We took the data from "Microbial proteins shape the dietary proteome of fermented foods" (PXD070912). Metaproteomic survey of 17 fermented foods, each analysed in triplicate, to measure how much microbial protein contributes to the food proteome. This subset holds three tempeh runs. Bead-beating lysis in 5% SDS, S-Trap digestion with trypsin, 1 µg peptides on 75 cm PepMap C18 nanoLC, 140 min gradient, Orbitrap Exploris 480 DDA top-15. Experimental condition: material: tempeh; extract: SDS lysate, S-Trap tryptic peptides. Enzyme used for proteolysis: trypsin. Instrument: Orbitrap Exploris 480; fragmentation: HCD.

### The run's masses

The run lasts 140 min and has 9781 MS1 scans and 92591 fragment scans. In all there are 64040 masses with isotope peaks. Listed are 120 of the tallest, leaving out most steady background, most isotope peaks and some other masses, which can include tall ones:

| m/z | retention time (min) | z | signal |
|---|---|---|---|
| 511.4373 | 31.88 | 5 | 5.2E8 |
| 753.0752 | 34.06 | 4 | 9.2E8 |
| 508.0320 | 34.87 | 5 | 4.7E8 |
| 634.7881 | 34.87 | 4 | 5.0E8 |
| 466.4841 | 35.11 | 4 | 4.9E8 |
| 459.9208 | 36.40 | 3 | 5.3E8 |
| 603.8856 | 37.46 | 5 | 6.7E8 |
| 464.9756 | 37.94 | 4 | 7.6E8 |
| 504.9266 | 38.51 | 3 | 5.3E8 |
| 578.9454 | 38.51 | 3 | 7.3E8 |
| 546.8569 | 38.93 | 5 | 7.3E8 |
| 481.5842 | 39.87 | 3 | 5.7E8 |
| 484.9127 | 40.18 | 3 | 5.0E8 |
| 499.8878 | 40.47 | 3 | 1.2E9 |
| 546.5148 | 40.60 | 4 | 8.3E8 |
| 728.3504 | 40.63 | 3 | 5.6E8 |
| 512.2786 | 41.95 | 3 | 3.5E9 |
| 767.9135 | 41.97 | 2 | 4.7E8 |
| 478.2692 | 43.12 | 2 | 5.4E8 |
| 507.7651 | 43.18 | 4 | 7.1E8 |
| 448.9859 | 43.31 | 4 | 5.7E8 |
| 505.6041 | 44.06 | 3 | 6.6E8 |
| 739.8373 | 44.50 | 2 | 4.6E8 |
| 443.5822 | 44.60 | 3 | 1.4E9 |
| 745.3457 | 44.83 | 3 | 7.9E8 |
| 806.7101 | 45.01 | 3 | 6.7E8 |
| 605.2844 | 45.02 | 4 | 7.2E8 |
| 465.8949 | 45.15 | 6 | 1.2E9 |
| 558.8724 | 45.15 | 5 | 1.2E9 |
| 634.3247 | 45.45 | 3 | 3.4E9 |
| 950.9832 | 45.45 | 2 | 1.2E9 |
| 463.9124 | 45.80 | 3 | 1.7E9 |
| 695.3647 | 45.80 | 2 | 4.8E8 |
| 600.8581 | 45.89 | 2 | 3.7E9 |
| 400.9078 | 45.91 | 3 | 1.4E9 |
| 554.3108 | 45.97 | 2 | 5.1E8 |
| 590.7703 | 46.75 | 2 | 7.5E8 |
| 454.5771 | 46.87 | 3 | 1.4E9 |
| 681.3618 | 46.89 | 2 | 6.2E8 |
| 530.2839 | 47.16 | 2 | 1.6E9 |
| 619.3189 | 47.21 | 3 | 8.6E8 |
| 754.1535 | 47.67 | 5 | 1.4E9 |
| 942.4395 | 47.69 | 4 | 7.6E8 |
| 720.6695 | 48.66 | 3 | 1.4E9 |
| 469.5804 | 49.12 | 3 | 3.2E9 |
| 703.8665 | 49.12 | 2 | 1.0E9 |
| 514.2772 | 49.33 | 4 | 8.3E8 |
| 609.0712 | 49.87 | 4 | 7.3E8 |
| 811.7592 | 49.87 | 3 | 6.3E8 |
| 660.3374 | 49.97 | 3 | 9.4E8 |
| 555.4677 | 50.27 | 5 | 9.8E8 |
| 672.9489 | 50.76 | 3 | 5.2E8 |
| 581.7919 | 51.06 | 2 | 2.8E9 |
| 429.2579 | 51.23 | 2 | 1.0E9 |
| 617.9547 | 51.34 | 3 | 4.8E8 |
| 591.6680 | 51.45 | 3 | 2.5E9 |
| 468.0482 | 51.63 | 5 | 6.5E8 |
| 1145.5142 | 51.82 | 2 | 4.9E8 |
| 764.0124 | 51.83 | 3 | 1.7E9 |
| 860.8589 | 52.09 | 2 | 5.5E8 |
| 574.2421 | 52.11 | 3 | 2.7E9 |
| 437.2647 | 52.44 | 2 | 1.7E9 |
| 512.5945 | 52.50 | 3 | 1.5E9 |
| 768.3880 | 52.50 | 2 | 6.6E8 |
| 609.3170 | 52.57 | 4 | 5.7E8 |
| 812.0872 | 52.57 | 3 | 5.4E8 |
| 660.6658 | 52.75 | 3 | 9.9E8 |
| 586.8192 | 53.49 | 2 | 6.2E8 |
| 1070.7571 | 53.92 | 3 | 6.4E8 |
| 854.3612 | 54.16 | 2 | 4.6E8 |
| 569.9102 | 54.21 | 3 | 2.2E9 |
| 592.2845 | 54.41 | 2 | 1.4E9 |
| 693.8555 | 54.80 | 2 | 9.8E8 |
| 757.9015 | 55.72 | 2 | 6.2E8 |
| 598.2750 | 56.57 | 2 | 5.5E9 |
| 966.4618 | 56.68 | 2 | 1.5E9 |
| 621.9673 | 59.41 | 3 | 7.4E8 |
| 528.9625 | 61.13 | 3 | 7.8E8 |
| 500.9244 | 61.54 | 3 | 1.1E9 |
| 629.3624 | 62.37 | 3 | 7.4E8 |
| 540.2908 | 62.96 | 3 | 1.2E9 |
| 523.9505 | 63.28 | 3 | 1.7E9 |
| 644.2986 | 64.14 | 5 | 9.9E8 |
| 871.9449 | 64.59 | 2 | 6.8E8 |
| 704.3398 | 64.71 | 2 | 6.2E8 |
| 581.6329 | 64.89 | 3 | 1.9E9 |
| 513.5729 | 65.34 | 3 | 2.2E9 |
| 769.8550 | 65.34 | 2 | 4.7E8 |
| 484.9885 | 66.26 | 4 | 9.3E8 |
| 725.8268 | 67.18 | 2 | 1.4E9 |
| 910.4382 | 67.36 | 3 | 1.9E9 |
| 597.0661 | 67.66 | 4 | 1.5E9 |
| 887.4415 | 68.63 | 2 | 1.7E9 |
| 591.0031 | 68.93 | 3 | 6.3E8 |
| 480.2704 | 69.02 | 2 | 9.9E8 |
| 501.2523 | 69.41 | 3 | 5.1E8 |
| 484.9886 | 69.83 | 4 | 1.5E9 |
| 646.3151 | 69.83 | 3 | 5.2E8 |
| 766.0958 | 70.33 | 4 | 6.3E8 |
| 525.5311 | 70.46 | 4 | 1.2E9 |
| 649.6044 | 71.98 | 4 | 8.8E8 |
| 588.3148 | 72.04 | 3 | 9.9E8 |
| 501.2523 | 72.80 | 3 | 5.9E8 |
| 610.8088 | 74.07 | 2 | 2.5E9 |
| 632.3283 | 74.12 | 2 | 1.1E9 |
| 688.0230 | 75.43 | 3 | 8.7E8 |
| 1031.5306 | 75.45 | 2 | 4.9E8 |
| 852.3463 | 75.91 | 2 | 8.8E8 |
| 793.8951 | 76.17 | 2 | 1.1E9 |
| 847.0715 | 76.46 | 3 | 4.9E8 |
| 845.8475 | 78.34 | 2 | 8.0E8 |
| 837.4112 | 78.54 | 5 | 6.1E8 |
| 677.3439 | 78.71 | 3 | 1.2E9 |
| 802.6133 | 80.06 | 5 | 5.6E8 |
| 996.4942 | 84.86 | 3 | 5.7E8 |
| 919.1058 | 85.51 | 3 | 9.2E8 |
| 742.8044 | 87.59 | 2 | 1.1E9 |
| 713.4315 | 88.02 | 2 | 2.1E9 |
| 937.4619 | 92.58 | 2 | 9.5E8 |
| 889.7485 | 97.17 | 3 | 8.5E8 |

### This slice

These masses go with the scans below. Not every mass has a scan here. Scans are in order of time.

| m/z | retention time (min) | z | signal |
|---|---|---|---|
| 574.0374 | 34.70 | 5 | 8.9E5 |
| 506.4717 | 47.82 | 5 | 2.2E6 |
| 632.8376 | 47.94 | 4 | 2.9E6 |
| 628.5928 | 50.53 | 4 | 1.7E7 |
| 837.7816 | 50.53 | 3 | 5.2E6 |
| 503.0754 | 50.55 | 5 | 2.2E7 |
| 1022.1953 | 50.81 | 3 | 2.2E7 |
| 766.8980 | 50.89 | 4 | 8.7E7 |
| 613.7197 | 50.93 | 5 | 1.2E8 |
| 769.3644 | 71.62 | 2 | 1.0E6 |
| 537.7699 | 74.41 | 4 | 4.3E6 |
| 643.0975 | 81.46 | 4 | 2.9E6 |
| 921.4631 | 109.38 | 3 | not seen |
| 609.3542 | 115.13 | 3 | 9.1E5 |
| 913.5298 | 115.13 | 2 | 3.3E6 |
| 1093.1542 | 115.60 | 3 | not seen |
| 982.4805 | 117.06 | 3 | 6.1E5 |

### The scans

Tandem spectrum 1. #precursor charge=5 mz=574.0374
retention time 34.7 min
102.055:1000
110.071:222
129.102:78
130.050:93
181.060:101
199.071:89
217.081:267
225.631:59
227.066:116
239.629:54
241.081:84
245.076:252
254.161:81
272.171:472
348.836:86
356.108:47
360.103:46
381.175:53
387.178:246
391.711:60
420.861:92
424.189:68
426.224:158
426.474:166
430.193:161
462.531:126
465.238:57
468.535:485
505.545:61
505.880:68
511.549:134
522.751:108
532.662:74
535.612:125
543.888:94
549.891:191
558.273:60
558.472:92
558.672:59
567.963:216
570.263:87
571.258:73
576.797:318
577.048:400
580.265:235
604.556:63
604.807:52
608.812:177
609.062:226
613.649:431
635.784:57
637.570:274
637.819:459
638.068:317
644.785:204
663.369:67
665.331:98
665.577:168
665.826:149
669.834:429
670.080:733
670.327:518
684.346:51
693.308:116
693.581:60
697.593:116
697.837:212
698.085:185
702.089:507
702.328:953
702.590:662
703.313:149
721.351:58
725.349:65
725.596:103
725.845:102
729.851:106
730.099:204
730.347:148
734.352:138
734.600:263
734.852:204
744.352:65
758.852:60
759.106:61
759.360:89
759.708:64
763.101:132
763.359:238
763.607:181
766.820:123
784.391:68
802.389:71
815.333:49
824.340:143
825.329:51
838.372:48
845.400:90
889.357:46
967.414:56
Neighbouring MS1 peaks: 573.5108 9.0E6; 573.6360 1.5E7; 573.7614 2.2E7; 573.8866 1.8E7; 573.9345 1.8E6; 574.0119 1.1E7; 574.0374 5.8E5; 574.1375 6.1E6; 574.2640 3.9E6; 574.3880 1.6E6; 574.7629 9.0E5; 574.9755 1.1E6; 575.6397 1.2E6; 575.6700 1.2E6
Sequence: unknown

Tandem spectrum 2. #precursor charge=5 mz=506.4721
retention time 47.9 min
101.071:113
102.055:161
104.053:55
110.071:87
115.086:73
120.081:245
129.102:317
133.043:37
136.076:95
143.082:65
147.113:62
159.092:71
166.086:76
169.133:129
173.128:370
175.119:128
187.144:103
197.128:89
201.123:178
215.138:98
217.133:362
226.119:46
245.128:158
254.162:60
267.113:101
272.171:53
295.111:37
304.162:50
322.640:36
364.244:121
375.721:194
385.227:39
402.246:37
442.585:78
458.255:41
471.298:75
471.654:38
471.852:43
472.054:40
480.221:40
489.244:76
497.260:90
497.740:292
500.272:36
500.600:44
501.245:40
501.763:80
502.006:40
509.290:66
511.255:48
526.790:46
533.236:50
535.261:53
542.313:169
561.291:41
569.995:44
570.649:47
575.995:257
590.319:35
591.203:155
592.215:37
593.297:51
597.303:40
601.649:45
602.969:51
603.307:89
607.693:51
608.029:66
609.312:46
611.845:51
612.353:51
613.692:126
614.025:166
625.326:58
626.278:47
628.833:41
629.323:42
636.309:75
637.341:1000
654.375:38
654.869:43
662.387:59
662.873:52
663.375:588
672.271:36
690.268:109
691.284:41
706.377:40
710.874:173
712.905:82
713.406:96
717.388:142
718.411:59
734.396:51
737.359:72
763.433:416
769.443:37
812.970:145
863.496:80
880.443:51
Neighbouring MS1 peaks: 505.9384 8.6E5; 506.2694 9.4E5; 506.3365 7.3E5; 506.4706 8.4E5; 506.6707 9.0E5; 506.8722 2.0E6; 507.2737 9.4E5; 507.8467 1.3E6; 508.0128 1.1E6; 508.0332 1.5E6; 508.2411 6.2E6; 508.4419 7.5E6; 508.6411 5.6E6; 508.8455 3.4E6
Sequence: AAM[Oxidation]EN[Deamidated]GVLTVTVPKEEDKKPQVK - 75%
Labelled peaks: {"imm(Q)": 101.071, "imm(E)": 102.055, "imm(M)": 104.053, "a2+": 115.086, "y1-H2O+": 129.102, "b2+": 143.082, "y1+": 147.113, "b3-CH4SO+": 226.119, "y6++": 364.244, "y11+++": 442.585, "y4+": 471.298, "y13+++": 509.290, "y14+++": 542.313, "y15+++": 575.995, "b6+": 591.203, "y16+++": 613.692, "y16+++ isotope": 614.025, "b7-CH4SO+": 626.278, "y11-H2O++": 654.375, "y11-NH3++": 654.869, "y11++": 663.375, "b7-H2O+": 672.271, "b7+": 690.268, "y12++": 712.905, "y12++ isotope": 713.406, "y13++": 763.433, "y14++": 812.970, "y15++": 863.496}

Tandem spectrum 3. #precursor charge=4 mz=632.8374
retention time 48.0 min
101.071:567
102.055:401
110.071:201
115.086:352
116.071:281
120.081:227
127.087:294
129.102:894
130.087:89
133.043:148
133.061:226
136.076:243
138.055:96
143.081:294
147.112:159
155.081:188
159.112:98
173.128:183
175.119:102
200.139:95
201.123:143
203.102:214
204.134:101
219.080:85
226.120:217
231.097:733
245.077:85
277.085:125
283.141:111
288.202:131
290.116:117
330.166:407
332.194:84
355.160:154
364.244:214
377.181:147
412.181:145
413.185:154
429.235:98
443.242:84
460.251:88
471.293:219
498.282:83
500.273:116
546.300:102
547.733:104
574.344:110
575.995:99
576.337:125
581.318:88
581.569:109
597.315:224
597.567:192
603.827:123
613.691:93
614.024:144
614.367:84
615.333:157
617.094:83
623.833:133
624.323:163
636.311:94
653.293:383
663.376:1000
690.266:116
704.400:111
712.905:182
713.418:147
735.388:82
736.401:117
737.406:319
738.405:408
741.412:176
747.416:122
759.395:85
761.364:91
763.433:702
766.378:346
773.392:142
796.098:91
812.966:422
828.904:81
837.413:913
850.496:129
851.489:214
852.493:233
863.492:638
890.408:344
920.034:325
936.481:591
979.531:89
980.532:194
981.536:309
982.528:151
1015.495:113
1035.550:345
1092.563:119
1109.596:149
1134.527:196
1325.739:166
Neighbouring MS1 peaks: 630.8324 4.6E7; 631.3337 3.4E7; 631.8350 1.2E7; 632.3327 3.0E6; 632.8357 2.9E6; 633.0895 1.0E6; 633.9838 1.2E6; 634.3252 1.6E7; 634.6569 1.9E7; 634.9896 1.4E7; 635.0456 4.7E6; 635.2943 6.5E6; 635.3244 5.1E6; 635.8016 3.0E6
Sequence: AAM[Oxidation]EN[Deamidated]GVLTVTVPKEEDKKPQVK - 95%
Labelled peaks: {"imm(Q)": 101.071, "imm(E)": 102.055, "a2+": 115.086, "y1-H2O+": 129.102, "y1-NH3+": 130.087, "b2+": 143.081, "y1+": 147.112, "b3-CH4SO+": 226.120, "b3+": 290.116, "b4-CH4SO+": 355.160, "y6++": 364.244, "y4+": 471.293, "y15+++": 575.995, "y21++++": 597.315, "y21++++ isotope": 597.567, "y16+++": 613.691, "y16+++ isotope": 614.024, "y11++": 663.376, "y12-NH3++": 704.400, "y12++": 712.905, "y13++": 763.433, "y21+++": 796.098, "y14++": 812.966, "y15++": 863.492, "y16++": 920.034, "y11+": 1325.739}

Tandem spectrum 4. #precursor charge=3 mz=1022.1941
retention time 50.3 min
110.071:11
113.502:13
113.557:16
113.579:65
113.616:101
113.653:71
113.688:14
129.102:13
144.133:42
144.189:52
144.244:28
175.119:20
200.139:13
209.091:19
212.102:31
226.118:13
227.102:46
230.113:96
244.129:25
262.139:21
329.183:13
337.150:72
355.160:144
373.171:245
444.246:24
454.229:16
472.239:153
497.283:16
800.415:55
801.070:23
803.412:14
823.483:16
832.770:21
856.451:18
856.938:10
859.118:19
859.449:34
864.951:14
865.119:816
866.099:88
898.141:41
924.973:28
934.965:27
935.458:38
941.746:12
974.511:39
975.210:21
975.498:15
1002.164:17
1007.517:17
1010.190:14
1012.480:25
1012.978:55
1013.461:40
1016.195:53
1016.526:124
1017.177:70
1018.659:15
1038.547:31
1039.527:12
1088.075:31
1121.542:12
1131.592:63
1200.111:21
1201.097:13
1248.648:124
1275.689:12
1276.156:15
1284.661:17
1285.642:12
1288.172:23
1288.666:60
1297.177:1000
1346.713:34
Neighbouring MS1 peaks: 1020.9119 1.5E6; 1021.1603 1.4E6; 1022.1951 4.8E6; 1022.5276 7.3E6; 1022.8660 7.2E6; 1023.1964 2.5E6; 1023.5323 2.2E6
Sequence: [Acetyl]-TTQVPPHSVQVHTTTHRYEAGVVPPGAR - 99%
Labelled peaks: {"imm(H)": 110.071, "y1+": 175.119, "TQ-H2O internal": 212.102, "PGA internal": 226.118, "b2-H2O+": 227.102, "TQ internal": 230.113, "TQV internal": 329.183, "b3-H2O+": 355.160, "b3+": 373.171, "a4+": 444.246, "b4-H2O+": 454.229, "b4+": 472.239, "y5+": 497.283, "b7+": 803.412, "y9+": 823.483, "y16++": 856.451, "y25+++": 898.141, "y17++": 924.973, "y18++": 974.511, "b17++": 975.498, "precursor-H2O+++": 1016.195, "precursor-NH3+++": 1016.526, "y19++": 1038.547, "y20++": 1088.075, "b19++": 1121.542, "y21++": 1131.592, "y22++": 1200.111, "y23++": 1248.648, "b23-NH3++": 1276.156, "b23++": 1284.661, "y24-H2O++": 1288.172, "y24-NH3++": 1288.666, "y24++": 1297.177, "y25++": 1346.713}

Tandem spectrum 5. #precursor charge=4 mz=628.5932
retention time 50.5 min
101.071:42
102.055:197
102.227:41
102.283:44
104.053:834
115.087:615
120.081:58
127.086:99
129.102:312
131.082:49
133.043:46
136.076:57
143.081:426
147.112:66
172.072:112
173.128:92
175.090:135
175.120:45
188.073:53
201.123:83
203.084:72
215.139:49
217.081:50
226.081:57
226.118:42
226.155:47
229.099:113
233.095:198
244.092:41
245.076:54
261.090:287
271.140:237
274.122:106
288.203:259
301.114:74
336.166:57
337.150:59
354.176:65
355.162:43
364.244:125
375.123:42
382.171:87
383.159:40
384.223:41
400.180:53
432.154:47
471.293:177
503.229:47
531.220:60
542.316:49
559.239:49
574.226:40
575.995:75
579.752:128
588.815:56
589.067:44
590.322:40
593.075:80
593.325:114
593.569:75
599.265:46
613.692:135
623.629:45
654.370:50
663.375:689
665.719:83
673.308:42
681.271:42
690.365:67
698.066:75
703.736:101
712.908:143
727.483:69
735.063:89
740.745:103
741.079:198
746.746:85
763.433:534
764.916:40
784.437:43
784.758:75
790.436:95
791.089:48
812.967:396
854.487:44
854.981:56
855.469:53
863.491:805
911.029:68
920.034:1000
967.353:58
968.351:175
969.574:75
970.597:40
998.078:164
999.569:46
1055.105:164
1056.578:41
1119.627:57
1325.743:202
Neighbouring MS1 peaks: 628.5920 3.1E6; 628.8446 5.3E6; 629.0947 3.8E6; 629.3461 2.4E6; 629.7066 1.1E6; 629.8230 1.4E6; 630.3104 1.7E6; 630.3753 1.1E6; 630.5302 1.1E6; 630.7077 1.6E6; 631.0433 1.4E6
Compared with scan 3, this peptide measures about 16.98 Da lighter. Recurring here: scan 3's y11++, y12++, y13++, y14++, y15++, y15+++, y16++ and y16+++. Moved by the same mass, divided by the ion's charge: scan 3's y21+++ to 790.436, y21++++ to 593.075.
Sequence: AAMENGVLTVTVPKEEDKKPQVK - 99%
Labelled peaks: {"imm(Q)": 101.071, "imm(E)": 102.055, "imm(M)": 104.053, "a2+": 115.087, "y1-H2O+": 129.102, "b2+": 143.081, "y1+": 147.112, "NG internal": 172.072, "TV-CO internal": 173.128, "AM-CO internal": 175.090, "TV internal": 201.123, "AM internal": 203.084, "LT internal": 215.139, "ED-CO internal": 217.081, "EN-H2O internal": 226.081, "PQ internal": 226.118, "PK internal": 226.155, "ME-CO internal": 233.095, "EN internal": 244.092, "ED internal": 245.076, "ME internal": 261.090, "NGV internal": 271.140, "b3+": 274.122, "ENG internal": 301.114, "y6++": 364.244, "NGVL internal": 384.223, "ENGV internal": 400.180, "MENG internal": 432.154, "y4+": 471.293, "y14+++": 542.316, "b6+": 574.226, "y15+++": 575.995, "y21++++": 593.075, "y21++++ isotope": 593.325, "PKEED internal": 599.265, "y16+++": 613.692, "y11-H2O++": 654.370, "y11++": 663.375, "y18+++": 665.719, "y19+++": 703.736, "y12++": 712.908, "y6+": 727.483, "y20+++": 746.746, "y13++": 763.433, "y21+++": 790.436, "y14++": 812.967, "y15-H2O++": 854.487, "y15-NH3++": 854.981, "y15++": 863.491, "y16-H2O++": 911.029, "y16++": 920.034, "y17++": 969.574, "y18++": 998.078, "y19++": 1055.105, "y20++": 1119.627, "y11+": 1325.743}

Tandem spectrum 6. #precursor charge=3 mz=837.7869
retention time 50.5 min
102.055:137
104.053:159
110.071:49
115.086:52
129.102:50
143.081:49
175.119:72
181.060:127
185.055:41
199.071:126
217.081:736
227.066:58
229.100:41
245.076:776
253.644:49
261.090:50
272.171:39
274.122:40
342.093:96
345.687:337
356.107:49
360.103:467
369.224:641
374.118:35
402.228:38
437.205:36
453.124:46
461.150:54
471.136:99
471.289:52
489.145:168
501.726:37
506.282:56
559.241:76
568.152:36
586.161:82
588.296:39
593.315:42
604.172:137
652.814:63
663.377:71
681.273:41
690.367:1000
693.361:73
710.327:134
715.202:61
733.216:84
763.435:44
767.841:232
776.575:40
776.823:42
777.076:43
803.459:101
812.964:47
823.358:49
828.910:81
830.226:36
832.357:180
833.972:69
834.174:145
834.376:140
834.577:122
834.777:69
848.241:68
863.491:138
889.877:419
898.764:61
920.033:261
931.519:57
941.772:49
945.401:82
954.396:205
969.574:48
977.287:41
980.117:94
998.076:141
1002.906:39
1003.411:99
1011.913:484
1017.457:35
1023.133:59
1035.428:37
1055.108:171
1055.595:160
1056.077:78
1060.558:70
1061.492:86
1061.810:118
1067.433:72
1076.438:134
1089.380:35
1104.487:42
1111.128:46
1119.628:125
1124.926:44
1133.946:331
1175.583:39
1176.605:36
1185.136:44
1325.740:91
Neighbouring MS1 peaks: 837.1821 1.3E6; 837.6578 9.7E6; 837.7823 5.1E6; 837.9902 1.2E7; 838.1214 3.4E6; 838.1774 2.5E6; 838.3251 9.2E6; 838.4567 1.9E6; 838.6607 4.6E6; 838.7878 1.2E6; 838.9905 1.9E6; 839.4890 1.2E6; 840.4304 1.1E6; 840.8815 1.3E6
Same neutral mass as scan 5, in a different charge state and at about the same time. Shared peaks include that scan's y13++, y14++, y15++, y16++, y17++, y18++, y19++ and y20++.
Sequence: AAMENGVLTVTVPKEEDKKPQVK - 90%
Labelled peaks: {"imm(E)": 102.055, "imm(M)": 104.053, "a2+": 115.086, "y1-H2O+": 129.102, "b2+": 143.081, "b3+": 274.122, "y4+": 471.289, "y11++": 663.377, "y13++": 763.435, "y14++": 812.964, "y15++": 863.491, "y16++": 920.033, "y17++": 969.574, "y18++": 998.076, "y19++": 1055.108, "b20-H2O++": 1060.558, "y20-NH3++": 1111.128, "y20++": 1119.628, "y21-NH3++": 1176.605, "y21++": 1185.136, "y11+": 1325.740}

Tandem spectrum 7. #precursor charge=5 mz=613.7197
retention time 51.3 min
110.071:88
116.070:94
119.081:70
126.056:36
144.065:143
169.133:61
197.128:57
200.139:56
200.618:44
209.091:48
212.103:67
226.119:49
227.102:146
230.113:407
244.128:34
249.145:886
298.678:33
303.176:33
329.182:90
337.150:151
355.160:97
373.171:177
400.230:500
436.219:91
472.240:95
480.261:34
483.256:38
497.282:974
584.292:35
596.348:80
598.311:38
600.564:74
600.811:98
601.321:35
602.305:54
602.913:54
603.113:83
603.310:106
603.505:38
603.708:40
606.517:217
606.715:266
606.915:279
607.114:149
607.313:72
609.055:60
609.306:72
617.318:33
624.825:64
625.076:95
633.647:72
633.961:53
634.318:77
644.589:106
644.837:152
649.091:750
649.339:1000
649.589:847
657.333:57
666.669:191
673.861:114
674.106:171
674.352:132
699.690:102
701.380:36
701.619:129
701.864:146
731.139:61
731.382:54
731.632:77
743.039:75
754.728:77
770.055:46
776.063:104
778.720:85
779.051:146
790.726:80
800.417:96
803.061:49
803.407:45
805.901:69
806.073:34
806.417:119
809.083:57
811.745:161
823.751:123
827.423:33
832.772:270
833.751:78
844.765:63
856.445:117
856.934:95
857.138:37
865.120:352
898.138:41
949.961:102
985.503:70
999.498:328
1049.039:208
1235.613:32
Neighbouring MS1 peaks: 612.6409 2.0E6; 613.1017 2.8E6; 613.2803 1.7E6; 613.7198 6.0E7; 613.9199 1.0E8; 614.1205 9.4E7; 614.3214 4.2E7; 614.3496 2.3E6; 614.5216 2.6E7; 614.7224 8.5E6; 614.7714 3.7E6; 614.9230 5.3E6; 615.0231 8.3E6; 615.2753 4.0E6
Same neutral mass as scan 4, at another charge. Recurring here: scan 4's b3+, b4+, b7+, y5+, y16++ and y25+++.
Sequence: [Acetyl]-TTQVPPHSVQVHTTTHRYEAGVVPPGAR - 90%
Labelled peaks: {"imm(H)": 110.071, "a1+": 116.070, "b1+": 144.065, "y4++": 200.618, "PGA internal": 226.119, "b2-H2O+": 227.102, "y5++": 249.145, "y6++": 298.678, "y3+": 303.176, "TQV internal": 329.182, "b3-H2O+": 355.160, "b3+": 373.171, "y4+": 400.230, "b4+": 472.240, "y5-NH3+": 480.261, "y5+": 497.282, "y6+": 596.348, "y21+++": 754.728, "b21+++": 790.726, "y22+++": 800.417, "b7+": 803.407, "b22+++": 823.751, "y23+++": 832.772, "y16++": 856.445, "y24+++": 865.120, "y25+++": 898.138}

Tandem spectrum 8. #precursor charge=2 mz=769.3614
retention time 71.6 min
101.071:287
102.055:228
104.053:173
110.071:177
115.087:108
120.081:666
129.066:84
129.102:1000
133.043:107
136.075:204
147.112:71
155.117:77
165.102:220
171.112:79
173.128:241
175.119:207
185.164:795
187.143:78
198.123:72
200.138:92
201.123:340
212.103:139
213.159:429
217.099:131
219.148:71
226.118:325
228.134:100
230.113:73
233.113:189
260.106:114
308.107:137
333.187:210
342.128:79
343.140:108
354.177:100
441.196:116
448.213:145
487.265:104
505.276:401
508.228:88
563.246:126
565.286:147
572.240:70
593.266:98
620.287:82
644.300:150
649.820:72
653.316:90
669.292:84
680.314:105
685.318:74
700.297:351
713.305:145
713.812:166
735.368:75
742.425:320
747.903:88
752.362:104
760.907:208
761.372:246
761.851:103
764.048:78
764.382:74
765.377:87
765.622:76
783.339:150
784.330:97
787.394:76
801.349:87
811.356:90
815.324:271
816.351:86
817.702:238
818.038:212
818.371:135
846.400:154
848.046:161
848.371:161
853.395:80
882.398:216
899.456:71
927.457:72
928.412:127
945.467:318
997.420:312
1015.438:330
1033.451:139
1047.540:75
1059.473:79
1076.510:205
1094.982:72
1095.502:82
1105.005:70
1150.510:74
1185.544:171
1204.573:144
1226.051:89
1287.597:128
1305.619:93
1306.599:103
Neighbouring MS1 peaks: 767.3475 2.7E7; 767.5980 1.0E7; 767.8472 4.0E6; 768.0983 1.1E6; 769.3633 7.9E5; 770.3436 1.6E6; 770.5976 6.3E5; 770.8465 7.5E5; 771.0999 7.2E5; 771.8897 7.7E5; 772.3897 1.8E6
Sequence: GTKFAPEDVMQTVD - 90%
Labelled peaks: {"imm(Q)": 101.071, "imm(E)": 102.055, "imm(M)": 104.053, "imm(F)": 120.081, "y2+": 233.113, "PED internal": 342.128, "PEDV internal": 441.196, "b5-H2O+": 487.265, "b5+": 505.276, "PEDVM internal": 572.240, "y5+": 593.266, "b12-H2O++": 644.300, "b12++": 653.316, "PEDVMQ internal": 700.297, "b8+": 846.400, "b9-H2O+": 927.457, "b9+": 945.467, "y9-H2O+": 1015.438, "y9+": 1033.451, "b10-NH3+": 1059.473, "b10+": 1076.510, "b11+": 1204.573, "b12-H2O+": 1287.597, "b12+": 1305.619}

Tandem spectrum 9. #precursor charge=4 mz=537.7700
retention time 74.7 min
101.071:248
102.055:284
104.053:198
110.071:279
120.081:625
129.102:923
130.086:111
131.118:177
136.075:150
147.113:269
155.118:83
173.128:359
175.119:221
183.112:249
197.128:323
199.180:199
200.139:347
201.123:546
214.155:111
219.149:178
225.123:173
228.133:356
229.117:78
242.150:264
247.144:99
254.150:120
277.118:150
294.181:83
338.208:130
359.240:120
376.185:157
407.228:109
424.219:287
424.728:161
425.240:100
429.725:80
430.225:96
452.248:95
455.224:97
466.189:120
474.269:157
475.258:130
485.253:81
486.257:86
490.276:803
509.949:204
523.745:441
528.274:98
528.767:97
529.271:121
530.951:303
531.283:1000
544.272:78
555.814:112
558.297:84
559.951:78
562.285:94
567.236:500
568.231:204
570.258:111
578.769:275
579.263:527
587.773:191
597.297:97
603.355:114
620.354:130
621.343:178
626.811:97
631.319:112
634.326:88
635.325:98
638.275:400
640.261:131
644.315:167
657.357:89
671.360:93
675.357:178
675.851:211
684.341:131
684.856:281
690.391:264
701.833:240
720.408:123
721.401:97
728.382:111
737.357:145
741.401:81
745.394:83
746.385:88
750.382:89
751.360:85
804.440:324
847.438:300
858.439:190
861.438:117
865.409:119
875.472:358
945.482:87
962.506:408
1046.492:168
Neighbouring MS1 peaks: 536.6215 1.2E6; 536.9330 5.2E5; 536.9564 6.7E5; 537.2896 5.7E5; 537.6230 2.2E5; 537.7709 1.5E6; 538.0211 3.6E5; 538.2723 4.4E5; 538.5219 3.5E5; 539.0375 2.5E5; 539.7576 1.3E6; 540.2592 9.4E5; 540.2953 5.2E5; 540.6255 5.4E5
Sequence: VFEVSLADLQGDEDHAFKK - 99%
Labelled peaks: {"imm(Q)": 101.071, "imm(E)": 102.055, "imm(H)": 110.071, "imm(F)": 120.081, "y1-H2O+": 129.102, "y1-NH3+": 130.086, "y1+": 147.113, "a2+": 219.149, "b2+": 247.144, "b3+": 376.185, "b4+": 475.258, "y9++": 523.745, "b5-H2O+": 544.272, "b5+": 562.285, "y10-H2O++": 578.769, "y10-NH3++": 579.263, "y10++": 587.773, "y11-H2O++": 635.325, "y11++": 644.315, "b6-H2O+": 657.357, "y12++": 701.833, "y6-NH3+": 728.382, "y13++": 737.357, "y6+": 745.394, "b8+": 861.438, "y9+": 1046.492}
Probable second peptide in the scan: MEKELINLATMC[Carbamidomethyl]R, charge 3, m/z 536.94; its peaks: y1+ 175.119, y3+ 466.189, y4+ 567.236, y5+ 638.275, y6+ 751.360, b7+ 858.439

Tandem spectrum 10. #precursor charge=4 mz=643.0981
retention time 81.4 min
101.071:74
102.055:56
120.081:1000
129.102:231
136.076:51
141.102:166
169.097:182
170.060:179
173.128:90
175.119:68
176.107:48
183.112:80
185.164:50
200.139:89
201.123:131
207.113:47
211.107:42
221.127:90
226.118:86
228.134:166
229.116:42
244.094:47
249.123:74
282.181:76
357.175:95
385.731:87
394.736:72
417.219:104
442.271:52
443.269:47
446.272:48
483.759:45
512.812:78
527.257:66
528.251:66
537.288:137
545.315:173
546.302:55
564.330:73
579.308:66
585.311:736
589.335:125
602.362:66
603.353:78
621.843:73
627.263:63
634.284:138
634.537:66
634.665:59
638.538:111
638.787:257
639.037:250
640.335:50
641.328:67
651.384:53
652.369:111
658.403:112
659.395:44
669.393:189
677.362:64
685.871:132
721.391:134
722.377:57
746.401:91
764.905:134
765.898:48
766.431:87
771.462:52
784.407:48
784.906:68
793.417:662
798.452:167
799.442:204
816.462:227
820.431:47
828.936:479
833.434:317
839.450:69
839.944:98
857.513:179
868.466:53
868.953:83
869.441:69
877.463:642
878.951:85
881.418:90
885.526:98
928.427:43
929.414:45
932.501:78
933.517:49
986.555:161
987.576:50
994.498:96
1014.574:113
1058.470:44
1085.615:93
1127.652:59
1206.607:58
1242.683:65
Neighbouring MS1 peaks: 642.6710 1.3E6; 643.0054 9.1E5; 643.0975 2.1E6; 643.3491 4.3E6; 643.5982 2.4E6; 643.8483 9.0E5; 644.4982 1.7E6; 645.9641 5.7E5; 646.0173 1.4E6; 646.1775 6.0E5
Sequence: QVKELAFPAGSAQDIENLIKNQR - 99%
Labelled peaks: {"a1+": 101.071, "imm(E)": 102.055, "imm(F)": 120.081, "PA-CO internal": 141.102, "PA internal": 169.097, "y1+": 175.119, "a2+": 200.139, "b2-NH3+": 211.107, "PAG internal": 226.118, "b2+": 228.134, "QD internal": 244.094, "QDI internal": 357.175, "y3+": 417.219, "y7++": 443.269, "y4+": 545.315, "y9++": 564.330, "y16+++": 585.311, "y10++": 621.843, "b6-H2O+": 651.384, "b6-NH3+": 652.369, "y5+": 658.403, "b6+": 669.393, "y11-NH3++": 677.362, "y11++": 685.871, "y12++": 721.391, "y13++": 764.905, "y14-H2O++": 784.407, "y14-NH3++": 784.906, "y14++": 793.417, "b7-H2O+": 798.452, "b7-NH3+": 799.442, "b7+": 816.462, "y15-NH3++": 820.431, "y15++": 828.936, "y16-H2O++": 868.466, "y16-NH3++": 868.953, "y16++": 877.463, "y7+": 885.526, "y8+": 1014.574, "y9+": 1127.652, "y10+": 1242.683}
Probable second peptide in the scan: FTFAGKDNIVSSLDNVAK, charge 3, m/z 642.67; its peaks: b2+ 249.123, y7+ 746.401, y8+ 833.434, b8+ 881.418, y9+ 932.501, b9+ 994.498

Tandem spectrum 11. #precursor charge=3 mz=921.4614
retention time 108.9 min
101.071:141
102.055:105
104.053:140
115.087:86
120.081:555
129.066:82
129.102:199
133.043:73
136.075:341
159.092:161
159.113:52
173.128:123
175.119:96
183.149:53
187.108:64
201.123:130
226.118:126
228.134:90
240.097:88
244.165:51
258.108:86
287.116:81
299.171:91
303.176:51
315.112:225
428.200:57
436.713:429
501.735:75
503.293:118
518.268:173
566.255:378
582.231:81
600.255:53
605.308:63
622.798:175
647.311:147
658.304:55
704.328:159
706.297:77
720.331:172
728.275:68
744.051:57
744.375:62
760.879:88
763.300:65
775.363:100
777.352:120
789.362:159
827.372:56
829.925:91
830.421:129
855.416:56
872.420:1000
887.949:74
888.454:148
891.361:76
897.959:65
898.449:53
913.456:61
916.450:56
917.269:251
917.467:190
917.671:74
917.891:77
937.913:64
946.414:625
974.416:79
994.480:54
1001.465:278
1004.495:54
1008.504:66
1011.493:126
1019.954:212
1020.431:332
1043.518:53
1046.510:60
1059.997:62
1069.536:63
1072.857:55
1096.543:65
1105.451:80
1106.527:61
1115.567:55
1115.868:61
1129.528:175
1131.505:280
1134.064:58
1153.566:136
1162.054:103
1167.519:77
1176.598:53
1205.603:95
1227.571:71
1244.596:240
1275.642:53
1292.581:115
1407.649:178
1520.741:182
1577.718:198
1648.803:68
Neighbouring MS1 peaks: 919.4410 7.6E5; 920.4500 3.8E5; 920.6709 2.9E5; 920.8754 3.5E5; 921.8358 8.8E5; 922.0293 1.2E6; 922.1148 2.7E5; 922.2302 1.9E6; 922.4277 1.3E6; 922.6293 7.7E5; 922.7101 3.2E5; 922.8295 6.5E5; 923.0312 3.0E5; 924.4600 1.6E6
Sequence: none found

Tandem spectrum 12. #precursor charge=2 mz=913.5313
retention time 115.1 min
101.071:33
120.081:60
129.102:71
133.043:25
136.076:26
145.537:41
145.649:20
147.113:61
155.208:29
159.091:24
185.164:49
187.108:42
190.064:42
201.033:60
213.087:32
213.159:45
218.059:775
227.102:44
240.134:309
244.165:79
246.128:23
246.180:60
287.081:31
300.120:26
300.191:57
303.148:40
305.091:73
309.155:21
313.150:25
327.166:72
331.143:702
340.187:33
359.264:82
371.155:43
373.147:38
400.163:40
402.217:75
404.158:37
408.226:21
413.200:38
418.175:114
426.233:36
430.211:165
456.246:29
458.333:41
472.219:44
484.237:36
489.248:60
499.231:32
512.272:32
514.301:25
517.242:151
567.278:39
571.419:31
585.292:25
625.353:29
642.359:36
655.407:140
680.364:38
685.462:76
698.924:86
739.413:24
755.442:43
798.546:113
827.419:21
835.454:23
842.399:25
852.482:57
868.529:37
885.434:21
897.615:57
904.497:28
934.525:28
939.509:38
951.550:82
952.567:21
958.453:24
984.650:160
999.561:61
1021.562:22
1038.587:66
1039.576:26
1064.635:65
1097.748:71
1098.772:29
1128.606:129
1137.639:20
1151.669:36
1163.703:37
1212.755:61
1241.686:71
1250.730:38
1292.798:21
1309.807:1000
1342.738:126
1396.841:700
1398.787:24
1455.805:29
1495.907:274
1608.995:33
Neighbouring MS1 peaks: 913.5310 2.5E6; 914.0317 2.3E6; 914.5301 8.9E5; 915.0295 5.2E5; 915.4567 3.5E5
Sequence: GC[Carbamidomethyl]IVSPDLSVLNLVIVK - 90%
Labelled peaks: {"y1-H2O+": 129.102, "imm(C(cam))": 133.043, "y1+": 147.113, "IV-CO internal": 185.164, "VS internal": 187.108, "a2+": 190.064, "PD internal": 213.087, "IV internal": 213.159, "b2+": 218.059, "y2+": 246.180, "SPD internal": 300.120, "IVS internal": 300.191, "a3+": 303.148, "b3+": 331.143, "y3+": 359.264, "a4+": 402.217, "SPDL internal": 413.200, "b4+": 430.211, "y4+": 458.333, "a5+": 489.248, "b5-H2O+": 499.231, "PDLSV internal": 512.272, "b5+": 517.242, "y5+": 571.419, "PDLSVL internal": 625.353, "y12++": 655.407, "y6+": 685.462, "y13++": 698.924, "y7+": 798.546, "b8+": 842.399, "y8+": 897.615, "y9+": 984.650, "y11+": 1212.755, "y12+": 1309.807, "y13+": 1396.841, "y14+": 1495.907, "y15+": 1608.995}

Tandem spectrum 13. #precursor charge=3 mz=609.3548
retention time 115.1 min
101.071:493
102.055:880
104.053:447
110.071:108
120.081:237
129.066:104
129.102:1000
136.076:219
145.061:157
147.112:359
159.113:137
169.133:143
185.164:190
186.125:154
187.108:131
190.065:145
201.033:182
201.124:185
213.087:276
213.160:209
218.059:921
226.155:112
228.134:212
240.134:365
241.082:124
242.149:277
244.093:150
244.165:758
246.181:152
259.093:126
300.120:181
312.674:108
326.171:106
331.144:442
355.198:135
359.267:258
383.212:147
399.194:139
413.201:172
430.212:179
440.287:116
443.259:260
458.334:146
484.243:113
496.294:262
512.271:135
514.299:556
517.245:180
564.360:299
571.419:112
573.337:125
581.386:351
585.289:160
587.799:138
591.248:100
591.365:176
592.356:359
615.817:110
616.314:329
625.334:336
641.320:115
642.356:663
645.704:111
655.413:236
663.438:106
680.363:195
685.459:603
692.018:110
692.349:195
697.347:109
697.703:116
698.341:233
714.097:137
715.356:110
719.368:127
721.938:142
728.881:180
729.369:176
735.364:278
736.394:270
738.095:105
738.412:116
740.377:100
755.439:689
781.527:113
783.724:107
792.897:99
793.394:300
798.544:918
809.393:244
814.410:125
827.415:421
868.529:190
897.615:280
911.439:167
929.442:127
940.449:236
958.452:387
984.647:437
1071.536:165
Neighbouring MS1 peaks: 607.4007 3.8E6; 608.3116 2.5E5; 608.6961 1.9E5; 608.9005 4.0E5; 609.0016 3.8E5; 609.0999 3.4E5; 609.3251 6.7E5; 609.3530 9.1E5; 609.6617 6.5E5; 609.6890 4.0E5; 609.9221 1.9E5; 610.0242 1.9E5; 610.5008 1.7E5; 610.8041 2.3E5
Same neutral mass as scan 12, in a different charge state and at about the same time. Recurring here: scan 12's y3+, y4+, y5+, y6+, y7+, y8+, y9+ and y12++.
Sequence: GC[Carbamidomethyl]IVSPDLSVLNLVIVK - 99%
Labelled peaks: {"y1-H2O+": 129.102, "y1+": 147.112, "a2+": 190.065, "b2+": 218.059, "y2+": 246.181, "SPD internal": 300.120, "PDL internal": 326.171, "b3+": 331.144, "y3+": 359.267, "SPDL internal": 413.201, "b4+": 430.212, "VLNL internal": 440.287, "y4+": 458.334, "PDLSV internal": 512.271, "b5+": 517.245, "y5+": 571.419, "y12++": 655.413, "y6+": 685.459, "y7-NH3+": 781.527, "y7+": 798.544, "y8+": 897.615, "b9-H2O+": 911.439, "b9+": 929.442, "y9+": 984.647}

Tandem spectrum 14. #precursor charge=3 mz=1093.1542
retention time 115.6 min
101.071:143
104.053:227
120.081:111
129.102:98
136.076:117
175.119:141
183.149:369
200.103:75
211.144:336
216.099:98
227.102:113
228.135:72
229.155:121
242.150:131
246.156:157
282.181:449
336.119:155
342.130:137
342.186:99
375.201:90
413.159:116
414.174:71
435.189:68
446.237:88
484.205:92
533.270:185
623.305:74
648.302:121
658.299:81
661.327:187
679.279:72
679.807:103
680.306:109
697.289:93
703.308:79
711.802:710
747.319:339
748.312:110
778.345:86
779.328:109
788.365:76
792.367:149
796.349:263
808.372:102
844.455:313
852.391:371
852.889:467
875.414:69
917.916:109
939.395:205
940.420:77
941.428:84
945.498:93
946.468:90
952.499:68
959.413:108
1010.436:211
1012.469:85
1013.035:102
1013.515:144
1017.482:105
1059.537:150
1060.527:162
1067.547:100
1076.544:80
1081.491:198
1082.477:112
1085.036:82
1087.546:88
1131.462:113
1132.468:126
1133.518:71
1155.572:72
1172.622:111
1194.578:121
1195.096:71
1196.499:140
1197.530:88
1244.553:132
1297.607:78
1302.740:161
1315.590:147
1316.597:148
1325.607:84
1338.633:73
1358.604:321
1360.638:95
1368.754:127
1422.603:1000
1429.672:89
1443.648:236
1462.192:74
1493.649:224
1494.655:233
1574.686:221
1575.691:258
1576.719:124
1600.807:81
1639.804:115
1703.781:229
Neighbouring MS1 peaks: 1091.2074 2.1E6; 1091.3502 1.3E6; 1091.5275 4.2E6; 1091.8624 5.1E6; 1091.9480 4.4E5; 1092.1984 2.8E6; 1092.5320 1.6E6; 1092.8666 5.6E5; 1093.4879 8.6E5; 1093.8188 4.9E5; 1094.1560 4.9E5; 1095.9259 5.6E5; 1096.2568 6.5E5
Sequence: YGDVFDVYGDLAQMPIAPEDAAM[Oxidation]MQSAEAR - 85%; else YGDVFDVYGDLAQMPIAPEDAAMM[Oxidation]QSAEAR - 10%
Labelled peaks, taking the likeliest candidate: {"imm(Q)": 101.071, "imm(M)": 104.053, "imm(F)": 120.081, "imm(Y)": 136.076, "y1+": 175.119, "PI-CO internal": 183.149, "AQ internal": 200.103, "PI internal": 211.144, "QS internal": 216.099, "PE internal": 227.102, "y2+": 246.156, "PIA internal": 282.181, "b3+": 336.119, "PED internal": 342.130, "MPI internal": 342.186, "y3+": 375.201, "b4+": 435.189, "y4+": 446.237, "PEDAA internal": 484.205, "y5+": 533.270, "PIAPED internal": 623.305, "y6+": 661.327, "b6-H2O+": 679.279, "y13-CH4SO++": 679.807, "y13-CH4SO++ isotope": 680.306, "b6+": 697.289, "y13++": 711.802, "y14++": 747.319, "b7-H2O+": 778.345, "y7+": 792.367, "b7+": 796.349, "y16++": 852.391, "y16++ isotope": 852.889, "y17++": 917.916, "y8+": 939.395, "b8+": 959.413, "y9+": 1010.436, "y10-CH4SO+": 1017.482, "y10+": 1081.491, "b10+": 1131.462, "b10+ isotope": 1132.468, "y11+": 1196.499, "b11+": 1244.553, "b12+": 1315.590, "b12+ isotope": 1316.597, "y13-CH4SO+": 1358.604, "y13+": 1422.603, "b13+": 1443.648, "y14+": 1493.649, "y14+ isotope": 1494.655, "b14+": 1574.686, "b14+ isotope": 1575.691, "y16+": 1703.781}

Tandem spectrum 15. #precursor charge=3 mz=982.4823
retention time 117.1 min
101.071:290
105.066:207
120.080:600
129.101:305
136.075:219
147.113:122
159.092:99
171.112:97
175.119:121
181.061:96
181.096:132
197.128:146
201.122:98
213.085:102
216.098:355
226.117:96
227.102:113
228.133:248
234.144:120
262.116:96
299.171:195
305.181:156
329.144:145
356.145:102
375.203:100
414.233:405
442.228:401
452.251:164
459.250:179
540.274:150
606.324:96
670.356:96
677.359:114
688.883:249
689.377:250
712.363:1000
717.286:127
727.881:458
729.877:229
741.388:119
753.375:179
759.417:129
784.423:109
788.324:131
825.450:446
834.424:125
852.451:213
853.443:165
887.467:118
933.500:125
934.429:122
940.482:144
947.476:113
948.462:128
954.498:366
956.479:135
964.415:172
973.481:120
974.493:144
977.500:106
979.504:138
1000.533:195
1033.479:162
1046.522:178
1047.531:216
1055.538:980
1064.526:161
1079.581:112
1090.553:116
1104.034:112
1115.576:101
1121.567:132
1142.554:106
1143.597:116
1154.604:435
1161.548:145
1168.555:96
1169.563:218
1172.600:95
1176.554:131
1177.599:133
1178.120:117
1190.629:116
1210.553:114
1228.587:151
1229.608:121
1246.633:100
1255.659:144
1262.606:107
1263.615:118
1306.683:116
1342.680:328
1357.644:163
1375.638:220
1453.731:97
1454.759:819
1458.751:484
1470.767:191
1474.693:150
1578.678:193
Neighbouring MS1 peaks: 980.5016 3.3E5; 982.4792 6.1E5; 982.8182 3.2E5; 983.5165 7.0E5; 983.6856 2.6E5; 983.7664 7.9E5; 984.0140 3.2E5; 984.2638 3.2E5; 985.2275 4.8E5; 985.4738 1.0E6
Sequence: GLN[Deamidated]GVPDVVEC[Carbamidomethyl]SFVQSTVTELPYFASK as its M+1 isotope - 90%
Labelled peaks: {"imm(Q)": 101.071, "imm(F)": 120.080, "y1-H2O+": 129.101, "imm(Y)": 136.075, "y1+": 147.113, "b2+": 171.112, "y2+": 234.144, "y3+": 305.181, "FVQ internal": 375.203, "a5+": 414.233, "b5+": 442.228, "y4+": 452.251, "y6+": 712.363, "b8+": 753.375, "y7+": 825.450, "b9-H2O+": 834.424, "b9+": 852.451, "y8+": 954.498, "y17-H2O++": 973.481, "y9+": 1055.538, "y10+": 1154.604, "b12-H2O+": 1210.553, "y11+": 1255.659, "y12+": 1342.680, "b13+": 1375.638, "y13-NH3+": 1453.731, "y13+": 1470.767, "b14+": 1474.693}

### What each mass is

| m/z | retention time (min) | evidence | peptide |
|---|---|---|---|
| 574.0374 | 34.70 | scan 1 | unknown |
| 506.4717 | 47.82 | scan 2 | AAM[Oxidation]EN[Deamidated]GVLTVTVPKEEDKKPQVK (uncertain) |
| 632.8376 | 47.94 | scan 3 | AAM[Oxidation]EN[Deamidated]GVLTVTVPKEEDKKPQVK |
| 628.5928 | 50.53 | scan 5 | AAMENGVLTVTVPKEEDKKPQVK |
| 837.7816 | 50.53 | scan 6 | AAMENGVLTVTVPKEEDKKPQVK |
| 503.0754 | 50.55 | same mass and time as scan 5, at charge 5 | AAMENGVLTVTVPKEEDKKPQVK |
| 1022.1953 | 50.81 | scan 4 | [Acetyl]-TTQVPPHSVQVHTTTHRYEAGVVPPGAR |
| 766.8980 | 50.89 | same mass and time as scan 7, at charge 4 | [Acetyl]-TTQVPPHSVQVHTTTHRYEAGVVPPGAR |
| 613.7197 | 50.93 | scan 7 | [Acetyl]-TTQVPPHSVQVHTTTHRYEAGVVPPGAR |
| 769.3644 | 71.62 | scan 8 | GTKFAPEDVMQTVD |
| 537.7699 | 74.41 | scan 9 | VFEVSLADLQGDEDHAFKK |
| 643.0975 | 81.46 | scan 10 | QVKELAFPAGSAQDIENLIKNQR |
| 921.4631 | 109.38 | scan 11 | unknown |
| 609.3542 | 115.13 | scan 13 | GC[Carbamidomethyl]IVSPDLSVLNLVIVK |
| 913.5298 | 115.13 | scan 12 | GC[Carbamidomethyl]IVSPDLSVLNLVIVK |
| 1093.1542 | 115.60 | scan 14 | YGDVFDVYGDLAQMPIAPEDAAM[Oxidation]MQSAEAR (site uncertain) |
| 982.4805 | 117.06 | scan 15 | GLN[Deamidated]GVPDVVEC[Carbamidomethyl]SFVQSTVTELPYFASK as its M+1 isotope |